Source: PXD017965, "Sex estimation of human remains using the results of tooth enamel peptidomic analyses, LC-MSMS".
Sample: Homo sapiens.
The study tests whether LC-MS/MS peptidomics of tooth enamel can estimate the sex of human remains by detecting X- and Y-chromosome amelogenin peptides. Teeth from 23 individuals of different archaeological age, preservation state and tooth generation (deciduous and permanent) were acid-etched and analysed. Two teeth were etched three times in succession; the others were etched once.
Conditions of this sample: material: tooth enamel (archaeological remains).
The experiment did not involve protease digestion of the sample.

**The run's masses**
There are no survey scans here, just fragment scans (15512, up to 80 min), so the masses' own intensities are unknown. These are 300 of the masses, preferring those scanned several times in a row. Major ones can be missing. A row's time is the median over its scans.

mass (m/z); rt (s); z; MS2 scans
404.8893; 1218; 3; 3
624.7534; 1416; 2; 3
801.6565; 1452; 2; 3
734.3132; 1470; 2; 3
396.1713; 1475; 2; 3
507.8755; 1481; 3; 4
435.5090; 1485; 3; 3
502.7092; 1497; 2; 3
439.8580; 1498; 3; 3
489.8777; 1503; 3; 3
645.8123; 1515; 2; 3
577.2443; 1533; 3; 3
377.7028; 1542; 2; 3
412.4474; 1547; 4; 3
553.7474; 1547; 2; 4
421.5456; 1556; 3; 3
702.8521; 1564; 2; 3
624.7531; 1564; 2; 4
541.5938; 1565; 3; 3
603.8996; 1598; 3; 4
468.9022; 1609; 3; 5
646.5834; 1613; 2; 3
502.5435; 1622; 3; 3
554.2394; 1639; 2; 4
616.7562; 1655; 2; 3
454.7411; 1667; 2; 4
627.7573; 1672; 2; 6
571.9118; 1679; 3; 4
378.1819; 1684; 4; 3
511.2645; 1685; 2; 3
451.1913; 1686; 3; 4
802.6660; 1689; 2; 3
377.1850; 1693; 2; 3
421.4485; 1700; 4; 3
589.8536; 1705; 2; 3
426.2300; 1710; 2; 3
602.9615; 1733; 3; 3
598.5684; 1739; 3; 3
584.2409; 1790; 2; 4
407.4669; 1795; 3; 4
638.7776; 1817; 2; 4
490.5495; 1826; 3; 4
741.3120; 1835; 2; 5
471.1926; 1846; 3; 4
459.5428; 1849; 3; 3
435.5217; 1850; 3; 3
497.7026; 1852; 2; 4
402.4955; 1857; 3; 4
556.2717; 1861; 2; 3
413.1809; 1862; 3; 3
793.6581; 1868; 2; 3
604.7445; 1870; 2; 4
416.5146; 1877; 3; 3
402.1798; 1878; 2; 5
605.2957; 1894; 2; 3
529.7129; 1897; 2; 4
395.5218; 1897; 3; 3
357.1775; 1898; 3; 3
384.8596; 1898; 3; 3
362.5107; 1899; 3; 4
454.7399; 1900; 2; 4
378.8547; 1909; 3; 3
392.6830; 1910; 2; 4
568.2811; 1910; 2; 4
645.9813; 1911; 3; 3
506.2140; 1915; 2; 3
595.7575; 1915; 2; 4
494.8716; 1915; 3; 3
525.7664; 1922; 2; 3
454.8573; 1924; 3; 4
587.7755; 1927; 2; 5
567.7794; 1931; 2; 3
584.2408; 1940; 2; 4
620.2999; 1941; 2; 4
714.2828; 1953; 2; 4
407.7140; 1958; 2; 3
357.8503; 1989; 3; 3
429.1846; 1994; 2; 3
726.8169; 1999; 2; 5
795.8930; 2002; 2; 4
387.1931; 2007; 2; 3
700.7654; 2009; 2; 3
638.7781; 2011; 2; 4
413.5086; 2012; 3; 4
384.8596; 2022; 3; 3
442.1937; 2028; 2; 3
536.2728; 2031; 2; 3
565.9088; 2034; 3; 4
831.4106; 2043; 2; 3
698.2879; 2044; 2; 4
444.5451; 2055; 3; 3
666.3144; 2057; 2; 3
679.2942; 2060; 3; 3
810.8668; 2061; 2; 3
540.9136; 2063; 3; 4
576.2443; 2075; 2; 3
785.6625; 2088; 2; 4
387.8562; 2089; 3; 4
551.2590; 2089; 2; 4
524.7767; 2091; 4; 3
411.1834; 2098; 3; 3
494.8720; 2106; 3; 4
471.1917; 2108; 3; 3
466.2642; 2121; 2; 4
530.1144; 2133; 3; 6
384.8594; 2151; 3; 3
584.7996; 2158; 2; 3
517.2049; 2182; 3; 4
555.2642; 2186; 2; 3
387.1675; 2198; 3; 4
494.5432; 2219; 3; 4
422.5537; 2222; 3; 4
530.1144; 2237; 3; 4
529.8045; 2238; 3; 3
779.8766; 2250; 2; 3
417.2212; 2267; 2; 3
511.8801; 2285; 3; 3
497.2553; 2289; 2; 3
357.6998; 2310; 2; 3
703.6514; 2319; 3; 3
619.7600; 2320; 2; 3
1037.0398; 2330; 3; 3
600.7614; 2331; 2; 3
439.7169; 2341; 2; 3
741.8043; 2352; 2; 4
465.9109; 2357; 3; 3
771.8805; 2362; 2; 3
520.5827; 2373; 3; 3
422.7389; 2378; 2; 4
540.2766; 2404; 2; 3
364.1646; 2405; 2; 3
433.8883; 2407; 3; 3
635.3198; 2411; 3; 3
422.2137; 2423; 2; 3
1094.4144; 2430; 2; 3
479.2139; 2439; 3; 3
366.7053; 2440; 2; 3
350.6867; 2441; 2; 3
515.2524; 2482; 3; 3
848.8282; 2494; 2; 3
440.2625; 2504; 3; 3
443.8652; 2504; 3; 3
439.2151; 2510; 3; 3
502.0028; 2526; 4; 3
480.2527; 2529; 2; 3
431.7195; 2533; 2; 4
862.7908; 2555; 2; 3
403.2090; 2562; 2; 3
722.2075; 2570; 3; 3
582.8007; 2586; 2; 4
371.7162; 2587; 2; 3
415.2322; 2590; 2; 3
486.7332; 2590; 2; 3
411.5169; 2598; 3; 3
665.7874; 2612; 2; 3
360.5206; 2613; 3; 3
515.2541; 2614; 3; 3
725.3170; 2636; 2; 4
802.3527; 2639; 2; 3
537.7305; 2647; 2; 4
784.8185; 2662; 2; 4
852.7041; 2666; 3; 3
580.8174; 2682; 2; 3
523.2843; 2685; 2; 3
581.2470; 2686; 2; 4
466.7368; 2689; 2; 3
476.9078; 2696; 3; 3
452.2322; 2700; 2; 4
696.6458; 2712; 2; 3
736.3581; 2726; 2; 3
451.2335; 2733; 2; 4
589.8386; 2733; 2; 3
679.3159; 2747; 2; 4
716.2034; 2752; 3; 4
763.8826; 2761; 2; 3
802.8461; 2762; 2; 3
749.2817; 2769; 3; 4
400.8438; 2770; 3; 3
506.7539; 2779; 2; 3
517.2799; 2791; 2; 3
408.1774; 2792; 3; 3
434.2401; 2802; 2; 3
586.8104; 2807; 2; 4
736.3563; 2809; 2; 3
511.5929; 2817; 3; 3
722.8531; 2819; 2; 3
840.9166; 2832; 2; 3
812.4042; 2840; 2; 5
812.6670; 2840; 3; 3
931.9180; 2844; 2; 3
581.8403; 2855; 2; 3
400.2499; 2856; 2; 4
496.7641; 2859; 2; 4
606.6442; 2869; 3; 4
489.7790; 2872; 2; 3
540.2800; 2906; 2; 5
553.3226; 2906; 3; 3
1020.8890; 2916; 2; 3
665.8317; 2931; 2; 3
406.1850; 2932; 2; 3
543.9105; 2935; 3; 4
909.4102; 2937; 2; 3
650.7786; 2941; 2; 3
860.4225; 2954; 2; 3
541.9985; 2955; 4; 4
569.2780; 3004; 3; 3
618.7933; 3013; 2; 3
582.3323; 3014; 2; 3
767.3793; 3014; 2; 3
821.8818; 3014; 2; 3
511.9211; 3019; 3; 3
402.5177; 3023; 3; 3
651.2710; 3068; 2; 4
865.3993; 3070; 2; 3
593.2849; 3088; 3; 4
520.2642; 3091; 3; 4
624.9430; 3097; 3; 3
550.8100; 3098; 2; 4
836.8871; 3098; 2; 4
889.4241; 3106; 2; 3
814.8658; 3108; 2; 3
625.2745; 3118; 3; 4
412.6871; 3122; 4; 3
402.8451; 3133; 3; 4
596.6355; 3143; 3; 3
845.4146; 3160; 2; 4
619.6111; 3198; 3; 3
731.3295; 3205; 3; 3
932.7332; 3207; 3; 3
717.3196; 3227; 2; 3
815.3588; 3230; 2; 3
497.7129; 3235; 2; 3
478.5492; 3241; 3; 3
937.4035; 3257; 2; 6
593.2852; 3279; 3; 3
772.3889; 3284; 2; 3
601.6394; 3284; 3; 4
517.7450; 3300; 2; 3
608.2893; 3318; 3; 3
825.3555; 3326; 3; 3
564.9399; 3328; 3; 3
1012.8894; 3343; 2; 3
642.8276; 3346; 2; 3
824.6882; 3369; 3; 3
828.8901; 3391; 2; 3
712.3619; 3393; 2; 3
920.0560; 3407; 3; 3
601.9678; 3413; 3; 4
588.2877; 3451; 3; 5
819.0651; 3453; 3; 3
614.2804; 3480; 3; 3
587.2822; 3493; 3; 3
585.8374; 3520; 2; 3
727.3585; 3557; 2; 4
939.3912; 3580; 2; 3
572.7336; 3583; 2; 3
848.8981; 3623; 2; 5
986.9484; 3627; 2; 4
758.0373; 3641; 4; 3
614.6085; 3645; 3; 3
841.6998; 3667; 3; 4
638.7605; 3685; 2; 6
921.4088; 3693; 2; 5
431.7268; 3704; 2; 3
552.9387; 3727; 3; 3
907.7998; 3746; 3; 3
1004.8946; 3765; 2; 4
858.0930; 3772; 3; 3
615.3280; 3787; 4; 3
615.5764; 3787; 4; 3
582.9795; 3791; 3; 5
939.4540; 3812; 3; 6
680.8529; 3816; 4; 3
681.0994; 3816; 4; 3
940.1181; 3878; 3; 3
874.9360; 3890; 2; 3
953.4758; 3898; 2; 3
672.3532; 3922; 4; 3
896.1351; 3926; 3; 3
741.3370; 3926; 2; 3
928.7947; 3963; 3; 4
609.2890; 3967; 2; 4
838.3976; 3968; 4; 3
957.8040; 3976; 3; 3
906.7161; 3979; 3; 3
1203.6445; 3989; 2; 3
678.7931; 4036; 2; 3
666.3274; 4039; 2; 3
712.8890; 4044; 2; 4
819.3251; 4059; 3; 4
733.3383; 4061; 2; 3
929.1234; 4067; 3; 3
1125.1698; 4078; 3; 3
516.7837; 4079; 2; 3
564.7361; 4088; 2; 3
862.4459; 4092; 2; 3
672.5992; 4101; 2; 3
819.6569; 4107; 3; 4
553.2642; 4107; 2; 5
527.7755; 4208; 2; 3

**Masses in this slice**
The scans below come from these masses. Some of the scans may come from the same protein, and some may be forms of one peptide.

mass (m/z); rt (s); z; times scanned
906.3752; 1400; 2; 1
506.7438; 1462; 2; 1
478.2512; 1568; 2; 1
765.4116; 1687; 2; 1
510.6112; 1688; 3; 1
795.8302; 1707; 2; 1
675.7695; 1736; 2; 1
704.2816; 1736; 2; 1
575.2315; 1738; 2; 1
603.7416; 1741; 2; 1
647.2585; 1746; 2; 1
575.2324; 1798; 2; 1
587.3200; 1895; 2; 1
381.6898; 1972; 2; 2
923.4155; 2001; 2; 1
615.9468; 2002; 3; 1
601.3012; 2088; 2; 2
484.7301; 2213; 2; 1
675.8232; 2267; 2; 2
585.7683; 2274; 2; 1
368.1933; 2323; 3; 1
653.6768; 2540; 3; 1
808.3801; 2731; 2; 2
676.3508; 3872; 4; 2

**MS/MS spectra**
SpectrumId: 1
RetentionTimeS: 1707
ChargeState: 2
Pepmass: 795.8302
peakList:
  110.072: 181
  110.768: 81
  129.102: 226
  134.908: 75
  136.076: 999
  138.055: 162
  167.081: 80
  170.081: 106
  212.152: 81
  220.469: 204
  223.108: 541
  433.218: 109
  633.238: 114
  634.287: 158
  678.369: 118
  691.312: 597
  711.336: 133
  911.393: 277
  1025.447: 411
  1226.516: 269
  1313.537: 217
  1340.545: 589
Likeliest peptide: SYGGGGSGGGYGGGSGSRGG - 90%
Protein: Keratin, type I cytoskeletal 9 (KRT9, P35527) (or a close relative), a common contaminant
Annotated peaks:
ion	m/z
immonium Y	136.08
y9	691.31
y18	1340.55
a2	223.11
y13	1025.45
y11	911.39
y16	1226.52
y8	634.29
y5	433.22

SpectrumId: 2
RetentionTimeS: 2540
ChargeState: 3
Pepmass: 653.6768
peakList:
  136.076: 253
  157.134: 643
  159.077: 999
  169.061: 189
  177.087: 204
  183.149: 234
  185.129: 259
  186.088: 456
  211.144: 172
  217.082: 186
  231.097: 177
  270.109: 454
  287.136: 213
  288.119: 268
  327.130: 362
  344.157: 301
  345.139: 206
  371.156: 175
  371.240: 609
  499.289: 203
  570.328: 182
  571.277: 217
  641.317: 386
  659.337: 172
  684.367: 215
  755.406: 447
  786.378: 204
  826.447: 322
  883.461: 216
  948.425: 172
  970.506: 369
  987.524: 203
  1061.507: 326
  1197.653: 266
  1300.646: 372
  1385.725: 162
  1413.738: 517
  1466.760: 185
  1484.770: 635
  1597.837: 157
Likeliest peptide: AIGKEAGGAAGSKVSEALGQGT - 99%
Protein: Dermokine (DMKN, Q6E0U4)
Annotated peaks:
ion	m/z
y2-18	159.08
a2	157.13
b17	1484.77
b16	1413.74
GQ internal	186.09
b9	755.41
b12	970.51
b10	826.45
y4-18	344.16
y3-17	288.12
b14	1197.65
b2	185.13
b11	883.46
b8	684.37
y3-18	287.14
y4-17	345.14
y2	177.09
y18-18^2	786.38
b5	499.29
SE internal	217.08
b17-18	1466.76
b6	570.33
b18	1597.84

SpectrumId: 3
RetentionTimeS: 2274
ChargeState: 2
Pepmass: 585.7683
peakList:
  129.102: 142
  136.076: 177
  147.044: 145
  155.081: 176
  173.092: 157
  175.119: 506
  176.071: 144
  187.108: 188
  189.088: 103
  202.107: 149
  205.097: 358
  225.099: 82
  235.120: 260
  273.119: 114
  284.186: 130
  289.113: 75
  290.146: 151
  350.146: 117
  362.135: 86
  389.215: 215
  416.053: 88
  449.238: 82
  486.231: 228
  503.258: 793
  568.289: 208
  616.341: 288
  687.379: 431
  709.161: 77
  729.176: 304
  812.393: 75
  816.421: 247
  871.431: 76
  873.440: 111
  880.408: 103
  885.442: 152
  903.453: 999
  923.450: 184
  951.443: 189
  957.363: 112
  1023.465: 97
Likeliest peptide: FGGGSRGFGGASGG - 90%
Protein: Keratin, type I cytoskeletal 9 (KRT9, P35527) (or a close relative), a common contaminant
Annotated peaks:
ion	m/z
b2	205.10
b11	951.44
a11	923.45
y4-18	273.12
b10	880.41
y13	1023.47

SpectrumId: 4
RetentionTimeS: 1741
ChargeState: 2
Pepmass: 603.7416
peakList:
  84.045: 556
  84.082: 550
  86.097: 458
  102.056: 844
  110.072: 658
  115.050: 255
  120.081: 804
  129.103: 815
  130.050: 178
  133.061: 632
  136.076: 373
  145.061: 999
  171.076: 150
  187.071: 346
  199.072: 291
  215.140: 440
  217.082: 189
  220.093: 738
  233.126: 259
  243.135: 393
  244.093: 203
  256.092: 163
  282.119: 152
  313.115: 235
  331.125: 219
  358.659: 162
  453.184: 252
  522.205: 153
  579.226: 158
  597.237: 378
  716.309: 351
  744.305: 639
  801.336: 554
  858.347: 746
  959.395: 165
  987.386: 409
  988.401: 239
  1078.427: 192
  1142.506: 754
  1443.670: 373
Likeliest peptide: GSHGGGSGFGGESGG - 99%
Protein: Keratin, type I cytoskeletal 9 (KRT9, P35527) (or a close relative), a common contaminant
Annotated peaks:
ion	m/z
b2	145.06
immonium E	102.06
immonium F	120.08
b11	858.35
y3	220.09
immonium H	110.07
b9	744.31
y2	133.06
immonium E-18	84.05
b10	801.34
b12	987.39
b8	597.24
a9	716.31
GE internal	187.07
ES-18 internal	199.07
y2-18	115.05
b6	453.18
y4-18	331.13
GGE internal	244.09
ES internal	217.08
a12	959.40
b8-18	579.23
b7-18	522.21
b3	282.12

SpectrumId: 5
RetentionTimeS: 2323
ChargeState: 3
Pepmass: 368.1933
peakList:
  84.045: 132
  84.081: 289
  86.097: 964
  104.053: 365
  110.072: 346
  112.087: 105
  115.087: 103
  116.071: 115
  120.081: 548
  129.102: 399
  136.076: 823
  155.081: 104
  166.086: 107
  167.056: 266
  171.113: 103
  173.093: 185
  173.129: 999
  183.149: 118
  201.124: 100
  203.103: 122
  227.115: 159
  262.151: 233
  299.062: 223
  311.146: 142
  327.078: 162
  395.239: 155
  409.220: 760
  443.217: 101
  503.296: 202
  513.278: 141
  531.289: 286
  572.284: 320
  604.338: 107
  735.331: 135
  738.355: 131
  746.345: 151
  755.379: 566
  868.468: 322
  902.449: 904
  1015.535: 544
Likeliest peptide: SIRSSYSRF - 99%
Protein: Keratin, type I cytoskeletal 9 (KRT9, P35527) (or a close relative), a common contaminant
Annotated peaks:
ion	m/z
a2	173.13
immonium L/I	86.10
y7	902.45
immonium Y	136.08
y3	409.22
immonium F	120.08
y8	1015.54
y4	572.28
b5	531.29
a5	503.30
y6	746.35
b5-18	513.28
y1	166.09
immonium R-17	112.09
y7-17^2	443.22
b2	201.12

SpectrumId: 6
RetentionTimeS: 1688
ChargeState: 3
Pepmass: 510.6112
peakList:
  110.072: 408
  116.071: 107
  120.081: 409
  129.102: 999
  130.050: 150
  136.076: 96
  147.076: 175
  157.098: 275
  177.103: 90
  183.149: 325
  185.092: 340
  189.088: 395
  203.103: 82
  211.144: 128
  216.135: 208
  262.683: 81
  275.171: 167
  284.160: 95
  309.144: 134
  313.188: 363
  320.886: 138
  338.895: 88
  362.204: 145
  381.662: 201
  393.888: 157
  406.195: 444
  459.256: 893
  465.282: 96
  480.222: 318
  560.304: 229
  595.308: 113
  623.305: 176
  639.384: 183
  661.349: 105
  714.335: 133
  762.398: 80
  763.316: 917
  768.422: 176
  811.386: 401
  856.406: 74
Likeliest peptide: SPVKAGVETTTPSKQ - 99%
Protein: Immunoglobulin lambda constant 2 (IGLC2, P0DOY2) (or a close relative)
Annotated peaks:
ion	m/z
y4	459.26
PSK internal	313.19
b2	185.09
a2	157.10
y5	560.30
b7	639.38
b8	768.42
y1	147.08
y2	275.17
y1-17	130.05
y3	362.20
y6	661.35
b5-18	465.28
b3	284.16
y7	762.40

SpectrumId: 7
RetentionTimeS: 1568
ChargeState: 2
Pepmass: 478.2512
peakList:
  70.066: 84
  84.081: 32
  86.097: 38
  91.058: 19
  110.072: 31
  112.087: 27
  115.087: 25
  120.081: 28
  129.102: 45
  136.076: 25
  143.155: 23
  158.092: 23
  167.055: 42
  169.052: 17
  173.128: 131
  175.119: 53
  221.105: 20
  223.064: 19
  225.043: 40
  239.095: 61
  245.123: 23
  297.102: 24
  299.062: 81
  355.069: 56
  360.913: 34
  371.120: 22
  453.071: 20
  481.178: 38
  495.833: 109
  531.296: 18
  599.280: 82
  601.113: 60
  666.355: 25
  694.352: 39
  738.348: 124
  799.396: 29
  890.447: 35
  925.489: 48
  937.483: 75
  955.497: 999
Likeliest peptide: SIRSSYSR - 99%
Protein: Keratin, type I cytoskeletal 9 (KRT9, P35527) (or a close relative), a common contaminant
Annotated peaks:
ion	m/z
p	955.50
a2	173.13
y6-17	738.35
y5	599.28
y1	175.12
b6	694.35
immonium L/I	86.10
immonium R-17	112.09
a6	666.36
immonium Y	136.08
y2-17	245.12
y1-17	158.09
b5	531.30

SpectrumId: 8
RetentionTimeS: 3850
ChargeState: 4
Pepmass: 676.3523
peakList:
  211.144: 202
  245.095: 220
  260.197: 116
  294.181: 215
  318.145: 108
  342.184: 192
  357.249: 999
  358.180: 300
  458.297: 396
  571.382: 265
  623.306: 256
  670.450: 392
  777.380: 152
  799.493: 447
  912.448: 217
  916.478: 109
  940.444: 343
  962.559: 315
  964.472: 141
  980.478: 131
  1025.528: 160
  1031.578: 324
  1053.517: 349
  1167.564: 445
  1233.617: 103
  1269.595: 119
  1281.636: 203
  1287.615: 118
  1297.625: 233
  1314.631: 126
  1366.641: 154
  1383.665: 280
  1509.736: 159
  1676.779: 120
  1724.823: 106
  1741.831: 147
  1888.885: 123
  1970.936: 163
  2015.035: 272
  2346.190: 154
Likeliest peptide: unknown

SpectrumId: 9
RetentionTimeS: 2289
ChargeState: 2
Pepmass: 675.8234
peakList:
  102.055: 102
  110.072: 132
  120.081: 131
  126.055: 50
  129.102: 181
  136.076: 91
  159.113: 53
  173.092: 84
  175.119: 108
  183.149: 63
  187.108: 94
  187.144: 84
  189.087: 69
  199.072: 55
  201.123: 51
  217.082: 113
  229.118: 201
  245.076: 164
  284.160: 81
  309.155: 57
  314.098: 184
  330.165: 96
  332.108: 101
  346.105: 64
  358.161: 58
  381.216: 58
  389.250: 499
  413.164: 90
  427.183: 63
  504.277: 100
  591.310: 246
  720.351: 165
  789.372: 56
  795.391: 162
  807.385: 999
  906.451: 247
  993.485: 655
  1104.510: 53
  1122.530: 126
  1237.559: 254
Likeliest peptide: LDESVSESDTIR - 99%
Protein: Kallikrein-4 (KLK4, Q9Y5K2)
Annotated peaks:
ion	m/z
y7	807.39
y9	993.49
y3	389.25
y11	1237.56
y8	906.45
y5	591.31
b2	229.12
DES-18 internal	314.10
y6	720.35
DE internal	245.08
y10	1122.53
ES internal	217.08
y1	175.12
immonium E	102.06
DES internal	332.11
y4	504.28
a3	330.17
SV internal	187.11
ES-28 internal	189.09
b4-18	427.18
b3	358.16
y7-18	789.37
ES-18 internal	199.07
SV-28 internal	159.11
y10-18	1104.51
a2	201.12

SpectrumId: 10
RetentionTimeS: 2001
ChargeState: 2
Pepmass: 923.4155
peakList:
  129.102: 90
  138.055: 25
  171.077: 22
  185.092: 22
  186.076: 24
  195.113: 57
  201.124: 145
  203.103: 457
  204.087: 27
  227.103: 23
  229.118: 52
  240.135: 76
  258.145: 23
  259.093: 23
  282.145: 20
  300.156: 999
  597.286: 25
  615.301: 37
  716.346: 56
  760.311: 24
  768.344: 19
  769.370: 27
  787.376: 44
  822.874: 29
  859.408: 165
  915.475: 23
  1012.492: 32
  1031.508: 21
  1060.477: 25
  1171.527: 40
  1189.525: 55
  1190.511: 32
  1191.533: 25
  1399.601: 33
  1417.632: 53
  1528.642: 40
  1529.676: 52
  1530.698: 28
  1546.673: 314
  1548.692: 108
Likeliest peptide: DIEKETAKDEEEEPPS - 99%
Protein: Disintegrin and metalloproteinase domain-containing protein 9 (ADAM9, Q13443)
Annotated peaks:
ion	m/z
y3	300.16
y2	203.10
b13	1546.67
a2	201.12
EK-18 internal	240.14
PP internal	195.11
b6	716.35
b12	1417.63
b2	229.12
b7	787.38
b5	615.30
b9-18	1012.49
b7-18	769.37
b5-18	597.29
b8	915.48
EE internal	259.09
EK internal	258.15
EP internal	227.10
y2-18	185.09
y3-18	282.15

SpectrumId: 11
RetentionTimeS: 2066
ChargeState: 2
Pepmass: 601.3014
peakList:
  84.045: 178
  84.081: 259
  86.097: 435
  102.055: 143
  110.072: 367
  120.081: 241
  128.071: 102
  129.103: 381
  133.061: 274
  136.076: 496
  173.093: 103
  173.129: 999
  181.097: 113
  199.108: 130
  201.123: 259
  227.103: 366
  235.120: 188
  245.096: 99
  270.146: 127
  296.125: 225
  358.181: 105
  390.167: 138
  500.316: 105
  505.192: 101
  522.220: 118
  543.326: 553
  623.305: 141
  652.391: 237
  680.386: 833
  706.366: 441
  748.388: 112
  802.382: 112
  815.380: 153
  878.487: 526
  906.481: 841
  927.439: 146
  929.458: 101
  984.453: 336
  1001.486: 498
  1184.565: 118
Likeliest peptide: SLSVRHPEYN - 99%
Protein: Kallikrein-4 (KLK4, Q9Y5K2)
Annotated peaks:
ion	m/z
a2	173.13
b8	906.48
b6	680.39
b5	543.33
a8	878.49
y8	1001.49
immonium Y	136.08
immonium L/I	86.10
immonium H	110.07
PE internal	227.10
y8-17	984.45
y1	133.06
b2	201.12
a6	652.39
y2	296.13
HP internal	235.12
immonium E-18	84.05
y6	815.38
immonium E	102.06
PEY internal	390.17
PE-28 internal	199.11
b3-18	270.15
y4	522.22
y4-17	505.19

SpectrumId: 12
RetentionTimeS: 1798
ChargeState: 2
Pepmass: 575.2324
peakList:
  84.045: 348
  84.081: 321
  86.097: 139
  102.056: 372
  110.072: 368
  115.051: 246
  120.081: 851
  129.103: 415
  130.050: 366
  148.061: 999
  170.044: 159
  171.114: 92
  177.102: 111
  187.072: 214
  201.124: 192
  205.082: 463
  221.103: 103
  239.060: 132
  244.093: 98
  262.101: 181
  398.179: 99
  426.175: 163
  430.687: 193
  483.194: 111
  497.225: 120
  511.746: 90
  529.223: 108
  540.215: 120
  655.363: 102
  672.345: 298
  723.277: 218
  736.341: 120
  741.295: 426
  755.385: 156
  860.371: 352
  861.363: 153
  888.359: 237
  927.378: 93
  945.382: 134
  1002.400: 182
Likeliest peptide: SGGSHGGGSGFGGE - 99%
Protein: Keratin, type I cytoskeletal 9 (KRT9, P35527) (or a close relative), a common contaminant
Annotated peaks:
ion	m/z
y1	148.06
immonium F	120.08
y2	205.08
b10	741.30
immonium E	102.06
immonium H	110.07
y1-18	130.05
immonium E-18	84.05
GG internal	115.05
b11	888.36
b10-18	723.28
y2-18	187.07
b13	1002.40
y3	262.10
b5	426.18
b12	945.38
b7	540.22
b6	483.19
a5	398.18
y3-18	244.09
b12-18	927.38

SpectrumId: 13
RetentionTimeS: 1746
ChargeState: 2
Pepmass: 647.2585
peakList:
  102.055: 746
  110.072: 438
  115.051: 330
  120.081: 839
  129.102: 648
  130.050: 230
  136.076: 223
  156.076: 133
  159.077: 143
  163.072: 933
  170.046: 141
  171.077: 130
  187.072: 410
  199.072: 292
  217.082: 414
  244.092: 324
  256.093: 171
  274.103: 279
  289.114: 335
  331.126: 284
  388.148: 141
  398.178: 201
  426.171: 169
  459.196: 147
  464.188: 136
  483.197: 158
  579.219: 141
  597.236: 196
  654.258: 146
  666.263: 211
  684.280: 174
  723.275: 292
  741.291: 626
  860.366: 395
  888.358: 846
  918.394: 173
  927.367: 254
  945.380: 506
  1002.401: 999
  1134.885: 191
Compared with scan 12, the neutral mass is about 144.05 Da heavier. Shared peaks include scan 12's b5, b6, b10, b11, b12 and b13.
Likeliest peptide: SGGSHGGGSGFGGESG - 99%
Protein: Keratin, type I cytoskeletal 9 (KRT9, P35527) (or a close relative), a common contaminant
Annotated peaks:
ion	m/z
b13	1002.40
y2	163.07
b11	888.36
immonium F	120.08
immonium E	102.06
b10	741.29
b12	945.38
immonium H	110.07
ES internal	217.08
GE internal	187.07
a11	860.37
b4	289.11
GG internal	115.05
GGE internal	244.09
ES-18 internal	199.07
b10-18	723.28
y4-18	331.13
y3-18	274.10
b12-18	927.37
b9-18	666.26
a5	398.18
b8	597.24
b5	426.17
b6	483.20
GE-28 internal	159.08
b8-18	579.22
y5-18	388.15
b12-18^2	464.19

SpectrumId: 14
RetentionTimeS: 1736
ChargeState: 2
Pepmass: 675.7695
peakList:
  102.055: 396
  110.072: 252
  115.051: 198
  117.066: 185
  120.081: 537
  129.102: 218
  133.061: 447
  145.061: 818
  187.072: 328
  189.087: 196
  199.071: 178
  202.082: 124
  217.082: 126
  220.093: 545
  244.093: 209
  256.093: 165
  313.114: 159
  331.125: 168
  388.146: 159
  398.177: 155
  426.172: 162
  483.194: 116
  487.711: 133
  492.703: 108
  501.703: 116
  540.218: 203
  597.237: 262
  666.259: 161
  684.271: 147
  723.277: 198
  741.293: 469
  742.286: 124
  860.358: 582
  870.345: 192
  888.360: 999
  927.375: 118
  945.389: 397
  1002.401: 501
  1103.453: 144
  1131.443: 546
Against scan 13, the neutral mass is about 57.02 Da heavier. Recurring here: scan 13's b5, b6, b8, b10, b11, b12 and b13. Shifted by that mass: scan 13's y2 to 220.09 (y3 here).
Likeliest peptide: SGGSHGGGSGFGGESGG - 99%
Protein: Keratin, type I cytoskeletal 9 (KRT9, P35527) (or a close relative), a common contaminant
Annotated peaks:
ion	m/z
b11	888.36
b2	145.06
b14	1131.44
y3	220.09
immonium F	120.08
b13	1002.40
b10	741.29
y2	133.06
b12	945.39
immonium E	102.06
GE internal	187.07
b8	597.24
immonium H	110.07
GGE internal	244.09
b7	540.22
y2-18	115.05
b10-18	723.28
ES-28 internal	189.09
b11-18	870.35
a2	117.07
ES-18 internal	199.07
y4-18	331.13
b5	426.17
b9-18	666.26
y5-18	388.15
a5	398.18
b9	684.27
a14	1103.45
ES internal	217.08
b3	202.08
b12-18	927.38
b6	483.19
b13^2	501.70
b13-18^2	492.70

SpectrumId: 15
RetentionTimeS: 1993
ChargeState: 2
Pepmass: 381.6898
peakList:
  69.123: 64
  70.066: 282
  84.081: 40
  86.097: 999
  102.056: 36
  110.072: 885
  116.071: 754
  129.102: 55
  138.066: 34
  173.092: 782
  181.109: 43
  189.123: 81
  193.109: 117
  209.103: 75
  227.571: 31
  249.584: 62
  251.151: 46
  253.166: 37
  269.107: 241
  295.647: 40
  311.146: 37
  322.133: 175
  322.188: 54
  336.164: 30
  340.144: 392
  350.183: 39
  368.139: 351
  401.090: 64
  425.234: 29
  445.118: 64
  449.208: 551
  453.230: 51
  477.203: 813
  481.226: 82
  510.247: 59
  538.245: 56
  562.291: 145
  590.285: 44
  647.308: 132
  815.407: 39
Likeliest peptide: no reliable match

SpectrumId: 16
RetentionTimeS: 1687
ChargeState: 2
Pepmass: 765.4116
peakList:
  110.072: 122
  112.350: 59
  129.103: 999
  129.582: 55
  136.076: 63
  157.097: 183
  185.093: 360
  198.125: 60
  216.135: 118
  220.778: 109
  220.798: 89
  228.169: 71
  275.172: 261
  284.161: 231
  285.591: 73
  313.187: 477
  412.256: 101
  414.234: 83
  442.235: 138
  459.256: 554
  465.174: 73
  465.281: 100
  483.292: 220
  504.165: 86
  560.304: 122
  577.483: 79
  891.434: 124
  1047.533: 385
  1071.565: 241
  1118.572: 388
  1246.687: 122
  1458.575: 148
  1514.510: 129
Same neutral mass as scan 6, in a different charge state and at about the same time. Shared peaks include that scan's b2, b3, y2, y4 and y5.
Likeliest peptide: SPVKAGVETTTPSKQ - 99%
Protein: Immunoglobulin lambda constant 2 (IGLC2, P0DOY2) (or a close relative)
Annotated peaks:
ion	m/z
y4	459.26
PSK internal	313.19
y11	1118.57
y10	1047.53
b2	185.09
y2	275.17
b11	1071.57
b3	284.16
b5	483.29
a2	157.10
y4-17	442.24
y8	891.43
y5	560.30
SK internal	216.14
b4	412.26
b5-18	465.28
TPSK internal	414.23
VK internal	228.17
SK-18 internal	198.13

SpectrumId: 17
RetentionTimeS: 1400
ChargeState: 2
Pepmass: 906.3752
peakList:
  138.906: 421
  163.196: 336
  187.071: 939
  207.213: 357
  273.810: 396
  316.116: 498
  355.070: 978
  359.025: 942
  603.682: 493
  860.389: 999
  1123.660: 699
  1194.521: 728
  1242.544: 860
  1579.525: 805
Likeliest peptide: GEEASGSGGGYGGGSGKSSHS - 60%
Protein: Keratin, type I cytoskeletal 9 (KRT9, P35527) (or a close relative), a common contaminant, if the peptide is right
Annotated peaks:
ion	m/z
y10	860.39
b2	187.07
y14	1194.52
b3	316.12

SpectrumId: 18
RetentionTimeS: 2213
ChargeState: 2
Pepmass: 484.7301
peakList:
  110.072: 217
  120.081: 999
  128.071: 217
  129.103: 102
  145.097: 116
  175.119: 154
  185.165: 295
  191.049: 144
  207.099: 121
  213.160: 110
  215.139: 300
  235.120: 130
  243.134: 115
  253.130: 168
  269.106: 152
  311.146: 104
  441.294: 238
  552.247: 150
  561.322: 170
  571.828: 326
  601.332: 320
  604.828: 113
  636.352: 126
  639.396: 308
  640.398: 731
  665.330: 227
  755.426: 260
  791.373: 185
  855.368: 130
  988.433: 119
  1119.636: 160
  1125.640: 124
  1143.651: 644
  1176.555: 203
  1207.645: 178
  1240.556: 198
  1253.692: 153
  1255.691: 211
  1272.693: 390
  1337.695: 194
Likeliest peptide: unknown

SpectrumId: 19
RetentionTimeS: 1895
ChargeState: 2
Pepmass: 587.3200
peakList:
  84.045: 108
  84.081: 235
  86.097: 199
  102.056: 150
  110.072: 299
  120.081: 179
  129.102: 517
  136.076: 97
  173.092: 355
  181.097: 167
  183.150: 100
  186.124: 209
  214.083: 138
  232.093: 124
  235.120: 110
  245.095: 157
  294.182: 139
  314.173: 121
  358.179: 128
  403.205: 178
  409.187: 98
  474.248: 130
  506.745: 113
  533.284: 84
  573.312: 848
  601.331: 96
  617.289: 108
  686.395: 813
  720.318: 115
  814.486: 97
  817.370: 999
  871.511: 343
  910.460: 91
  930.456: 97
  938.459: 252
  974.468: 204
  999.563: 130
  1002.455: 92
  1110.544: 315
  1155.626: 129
Likeliest peptide: SSGAGKIGLGGRGG - 99%
Protein: Keratin, type I cytoskeletal 9 (KRT9, P35527) (or a close relative), a common contaminant
Annotated peaks:
ion	m/z
y7	573.31
y8	686.40
y10	871.51
immonium K-17	84.08
immonium L/I	86.10
y5	403.21
b3-18	214.08
y12	999.56
b3	232.09
y9	814.49
b7	601.33

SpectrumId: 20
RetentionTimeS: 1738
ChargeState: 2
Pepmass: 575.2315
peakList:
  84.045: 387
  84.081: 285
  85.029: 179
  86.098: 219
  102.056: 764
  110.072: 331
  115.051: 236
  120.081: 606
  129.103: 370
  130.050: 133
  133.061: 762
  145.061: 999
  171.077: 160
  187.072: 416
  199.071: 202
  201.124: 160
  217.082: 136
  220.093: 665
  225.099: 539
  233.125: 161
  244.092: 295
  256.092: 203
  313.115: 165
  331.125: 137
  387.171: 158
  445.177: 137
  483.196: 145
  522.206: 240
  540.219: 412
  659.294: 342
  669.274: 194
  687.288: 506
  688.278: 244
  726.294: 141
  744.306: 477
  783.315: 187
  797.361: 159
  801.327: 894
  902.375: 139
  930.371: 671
Compared with scan 4, the neutral mass is about 57.02 Da lighter. Shared peaks include that scan's y2 and y3. Moved by the same mass: scan 4's b3 to 225.10 (b2 here), b8 to 540.22 (b7 here), b9 to 687.29 (b8 here), b10 to 744.31 (b9 here), b11 to 801.33 (b10 here).
Likeliest peptide: SHGGGSGFGGESGG - 99%
Protein: Keratin, type I cytoskeletal 9 (KRT9, P35527) (or a close relative), a common contaminant
Annotated peaks:
ion	m/z
GS internal	145.06
b10	801.33
immonium E	102.06
y2	133.06
b11	930.37
y3	220.09
immonium F	120.08
b2	225.10
b8	687.29
b9	744.31
GE internal	187.07
b7	540.22
immonium E-18	84.05
a8	659.29
immonium H	110.07
GGE internal	244.09
b7-18	522.21
y2-18	115.05
ES-18 internal	199.07
b8-18	669.27
b10-18	783.32
b6	483.20
b9-18	726.29
a11	902.38
y4-18	331.13
ES internal	217.08

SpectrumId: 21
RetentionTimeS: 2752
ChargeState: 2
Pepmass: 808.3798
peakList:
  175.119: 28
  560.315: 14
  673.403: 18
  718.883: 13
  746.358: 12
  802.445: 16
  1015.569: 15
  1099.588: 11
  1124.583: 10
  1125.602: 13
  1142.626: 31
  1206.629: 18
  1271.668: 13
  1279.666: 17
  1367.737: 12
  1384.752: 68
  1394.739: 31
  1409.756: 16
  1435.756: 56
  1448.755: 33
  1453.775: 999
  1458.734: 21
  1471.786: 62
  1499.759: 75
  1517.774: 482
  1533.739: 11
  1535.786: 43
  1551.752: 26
Likeliest peptide: unassigned

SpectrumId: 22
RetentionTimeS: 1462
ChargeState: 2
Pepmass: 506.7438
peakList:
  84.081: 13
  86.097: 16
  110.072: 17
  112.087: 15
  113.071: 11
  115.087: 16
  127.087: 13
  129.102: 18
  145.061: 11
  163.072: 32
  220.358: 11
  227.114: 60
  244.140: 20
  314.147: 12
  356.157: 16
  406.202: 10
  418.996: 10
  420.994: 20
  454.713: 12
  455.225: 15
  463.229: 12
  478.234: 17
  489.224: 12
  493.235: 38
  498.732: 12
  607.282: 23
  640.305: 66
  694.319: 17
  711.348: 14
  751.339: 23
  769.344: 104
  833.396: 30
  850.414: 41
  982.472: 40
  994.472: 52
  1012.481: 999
Likeliest peptide: RSEFSSRSG - 95%
Protein: Cullin-9 (CUL9, Q8IWT3)
Annotated peaks:
ion	m/z
p	1012.48
y7	769.34
y6	640.31
b2-17	227.11
b7	850.41
y5	493.24
y2	163.07
b7-17	833.40
y7-18	751.34
b5	607.28
b2	244.14
b6	694.32
b3-17	356.16
immonium R-17	112.09
y2-18	145.06
y4	406.20

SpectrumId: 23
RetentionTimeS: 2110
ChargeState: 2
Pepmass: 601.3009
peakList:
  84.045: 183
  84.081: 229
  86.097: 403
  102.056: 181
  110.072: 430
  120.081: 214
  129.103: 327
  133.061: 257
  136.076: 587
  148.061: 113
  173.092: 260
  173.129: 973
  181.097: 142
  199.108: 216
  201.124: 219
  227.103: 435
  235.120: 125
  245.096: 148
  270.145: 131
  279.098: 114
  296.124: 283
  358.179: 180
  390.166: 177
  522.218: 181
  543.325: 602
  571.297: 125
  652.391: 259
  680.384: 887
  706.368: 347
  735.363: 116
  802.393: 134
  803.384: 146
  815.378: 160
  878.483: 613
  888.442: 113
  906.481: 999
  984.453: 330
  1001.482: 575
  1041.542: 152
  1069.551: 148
Same precursor as scan 11. The peaks in common include that scan's b5, b6, b8, y1, y2, y4, y6 and y8.
Likeliest peptide: SLSVRHPEYN - 99%
Protein: Kallikrein-4 (KLK4, Q9Y5K2)
Annotated peaks:
ion	m/z
b8	906.48
a2	173.13
b6	680.38
a8	878.48
b5	543.33
immonium Y	136.08
y8	1001.48
PE internal	227.10
immonium H	110.07
immonium L/I	86.10
y8-17	984.45
y2	296.12
a6	652.39
y1	133.06
b2	201.12
PE-28 internal	199.11
immonium E-18	84.05
immonium E	102.06
y4	522.22
PEY internal	390.17
y6	815.38
a9	1041.54
b9	1069.55
b3-18	270.15
HP internal	235.12
y2-17	279.10

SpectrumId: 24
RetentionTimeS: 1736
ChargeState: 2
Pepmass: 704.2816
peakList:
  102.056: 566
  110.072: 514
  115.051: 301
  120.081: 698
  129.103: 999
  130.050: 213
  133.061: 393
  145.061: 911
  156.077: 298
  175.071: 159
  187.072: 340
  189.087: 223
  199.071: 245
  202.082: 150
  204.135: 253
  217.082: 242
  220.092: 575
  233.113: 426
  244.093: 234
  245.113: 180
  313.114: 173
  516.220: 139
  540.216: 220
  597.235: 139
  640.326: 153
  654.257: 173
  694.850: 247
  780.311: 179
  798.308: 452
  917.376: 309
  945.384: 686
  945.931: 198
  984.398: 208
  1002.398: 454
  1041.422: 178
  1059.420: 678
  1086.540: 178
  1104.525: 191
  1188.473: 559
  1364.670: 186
Compared with scan 14, the neutral mass is about 57.02 Da heavier. Recurring here: scan 14's y2 and y3. Shifted by that mass: that scan's b2 to 202.08 (b3 here), b6 to 540.22 (b7 here), b7 to 597.24 (b8 here), b8 to 654.26 (b9 here), b10 to 798.31 (b11 here).
Likeliest peptide: GSGGSHGGGSGFGGESGG - 99%
Protein: Keratin, type I cytoskeletal 9 (KRT9, P35527) (or a close relative), a common contaminant
Annotated peaks:
ion	m/z
b2	145.06
immonium F	120.08
b12	945.38
b14	1059.42
y3	220.09
immonium E	102.06
b15	1188.47
immonium H	110.07
b13	1002.40
b11	798.31
y2	133.06
GE internal	187.07
y2-18	115.05
ES-18 internal	199.07
ES internal	217.08
GGE internal	244.09
ES-28 internal	189.09
b7	540.22
b13-18	984.40
b11-18	780.31
b14-18	1041.42
b9	654.26
b3	202.08
b8	597.24

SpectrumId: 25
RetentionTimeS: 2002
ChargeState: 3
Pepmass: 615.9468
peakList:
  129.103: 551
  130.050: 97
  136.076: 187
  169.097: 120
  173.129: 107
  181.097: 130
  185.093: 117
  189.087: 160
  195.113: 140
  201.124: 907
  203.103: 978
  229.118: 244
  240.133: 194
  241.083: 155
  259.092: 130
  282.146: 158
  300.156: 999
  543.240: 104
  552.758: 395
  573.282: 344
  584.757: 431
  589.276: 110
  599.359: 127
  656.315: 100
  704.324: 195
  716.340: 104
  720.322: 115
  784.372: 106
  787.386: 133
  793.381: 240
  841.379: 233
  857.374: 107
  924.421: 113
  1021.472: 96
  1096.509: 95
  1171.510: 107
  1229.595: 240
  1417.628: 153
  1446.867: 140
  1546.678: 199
The same neutral mass as scan 10, in a different charge state and at about the same time. The peaks in common include scan 10's b2, b6, b7, b12, b13, y2 and y3.
Likeliest peptide: DIEKETAKDEEEEPPS - 90%
Protein: Disintegrin and metalloproteinase domain-containing protein 9 (ADAM9, Q13443)
Annotated peaks:
ion	m/z
y3	300.16
y2	203.10
a2	201.12
b2	229.12
b13	1546.68
y3-18	282.15
EE-18 internal	241.08
b12	1417.63
PP internal	195.11
b7	787.39
EE internal	259.09
y2-18	185.09
b6	716.34

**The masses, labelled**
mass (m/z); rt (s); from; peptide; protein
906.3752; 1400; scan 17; GEEASGSGGGYGGGSGKSSHS (uncertain); KRT9 (or a close relative), a contaminant, if the peptide is right
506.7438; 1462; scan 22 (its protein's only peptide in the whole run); RSEFSSRSG; CUL9 (rests on one peptide)
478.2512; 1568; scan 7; SIRSSYSR; KRT9 (or a close relative), a contaminant
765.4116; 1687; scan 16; SPVKAGVETTTPSKQ; IGLC2 (or a close relative)
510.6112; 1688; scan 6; SPVKAGVETTTPSKQ; IGLC2 (or a close relative)
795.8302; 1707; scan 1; SYGGGGSGGGYGGGSGSRGG; KRT9 (or a close relative), a contaminant
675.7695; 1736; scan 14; SGGSHGGGSGFGGESGG; KRT9 (or a close relative), a contaminant
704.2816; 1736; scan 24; GSGGSHGGGSGFGGESGG; KRT9 (or a close relative), a contaminant
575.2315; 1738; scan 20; SHGGGSGFGGESGG; KRT9 (or a close relative), a contaminant
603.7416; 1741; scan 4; GSHGGGSGFGGESGG; KRT9 (or a close relative), a contaminant
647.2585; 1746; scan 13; SGGSHGGGSGFGGESG; KRT9 (or a close relative), a contaminant
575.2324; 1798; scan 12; SGGSHGGGSGFGGE; KRT9 (or a close relative), a contaminant
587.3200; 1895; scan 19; SSGAGKIGLGGRGG; KRT9 (or a close relative), a contaminant
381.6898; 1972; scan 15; unknown; -
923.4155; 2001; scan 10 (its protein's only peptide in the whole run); DIEKETAKDEEEEPPS; ADAM9 (rests on one peptide)
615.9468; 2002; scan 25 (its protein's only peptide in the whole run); DIEKETAKDEEEEPPS; ADAM9 (rests on one peptide)
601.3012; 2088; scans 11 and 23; SLSVRHPEYN; KLK4
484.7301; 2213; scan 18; unknown; -
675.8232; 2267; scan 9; LDESVSESDTIR; KLK4
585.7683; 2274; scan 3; FGGGSRGFGGASGG; KRT9 (or a close relative), a contaminant
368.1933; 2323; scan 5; SIRSSYSRF; KRT9 (or a close relative), a contaminant
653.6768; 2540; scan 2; AIGKEAGGAAGSKVSEALGQGT; DMKN
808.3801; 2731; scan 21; unknown; -
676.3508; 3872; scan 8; unknown; -

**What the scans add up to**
- Scans 1, 3, 4, 5, 7, 12, 13, 14, 19, 20 and 24: 11 peptides of Keratin, type I cytoskeletal 9 (KRT9, P35527), a common contaminant. These scans cover residues 27-35, 90-103, 467-480, 496-515 and 581-598 of its 623 residues. Scan 17 may belong here too.
- Scans 9, 11 and 23: 2 peptides of Kallikrein-4 (KLK4, Q9Y5K2). These scans cover residues 100-109 and 122-133 of its 254 residues.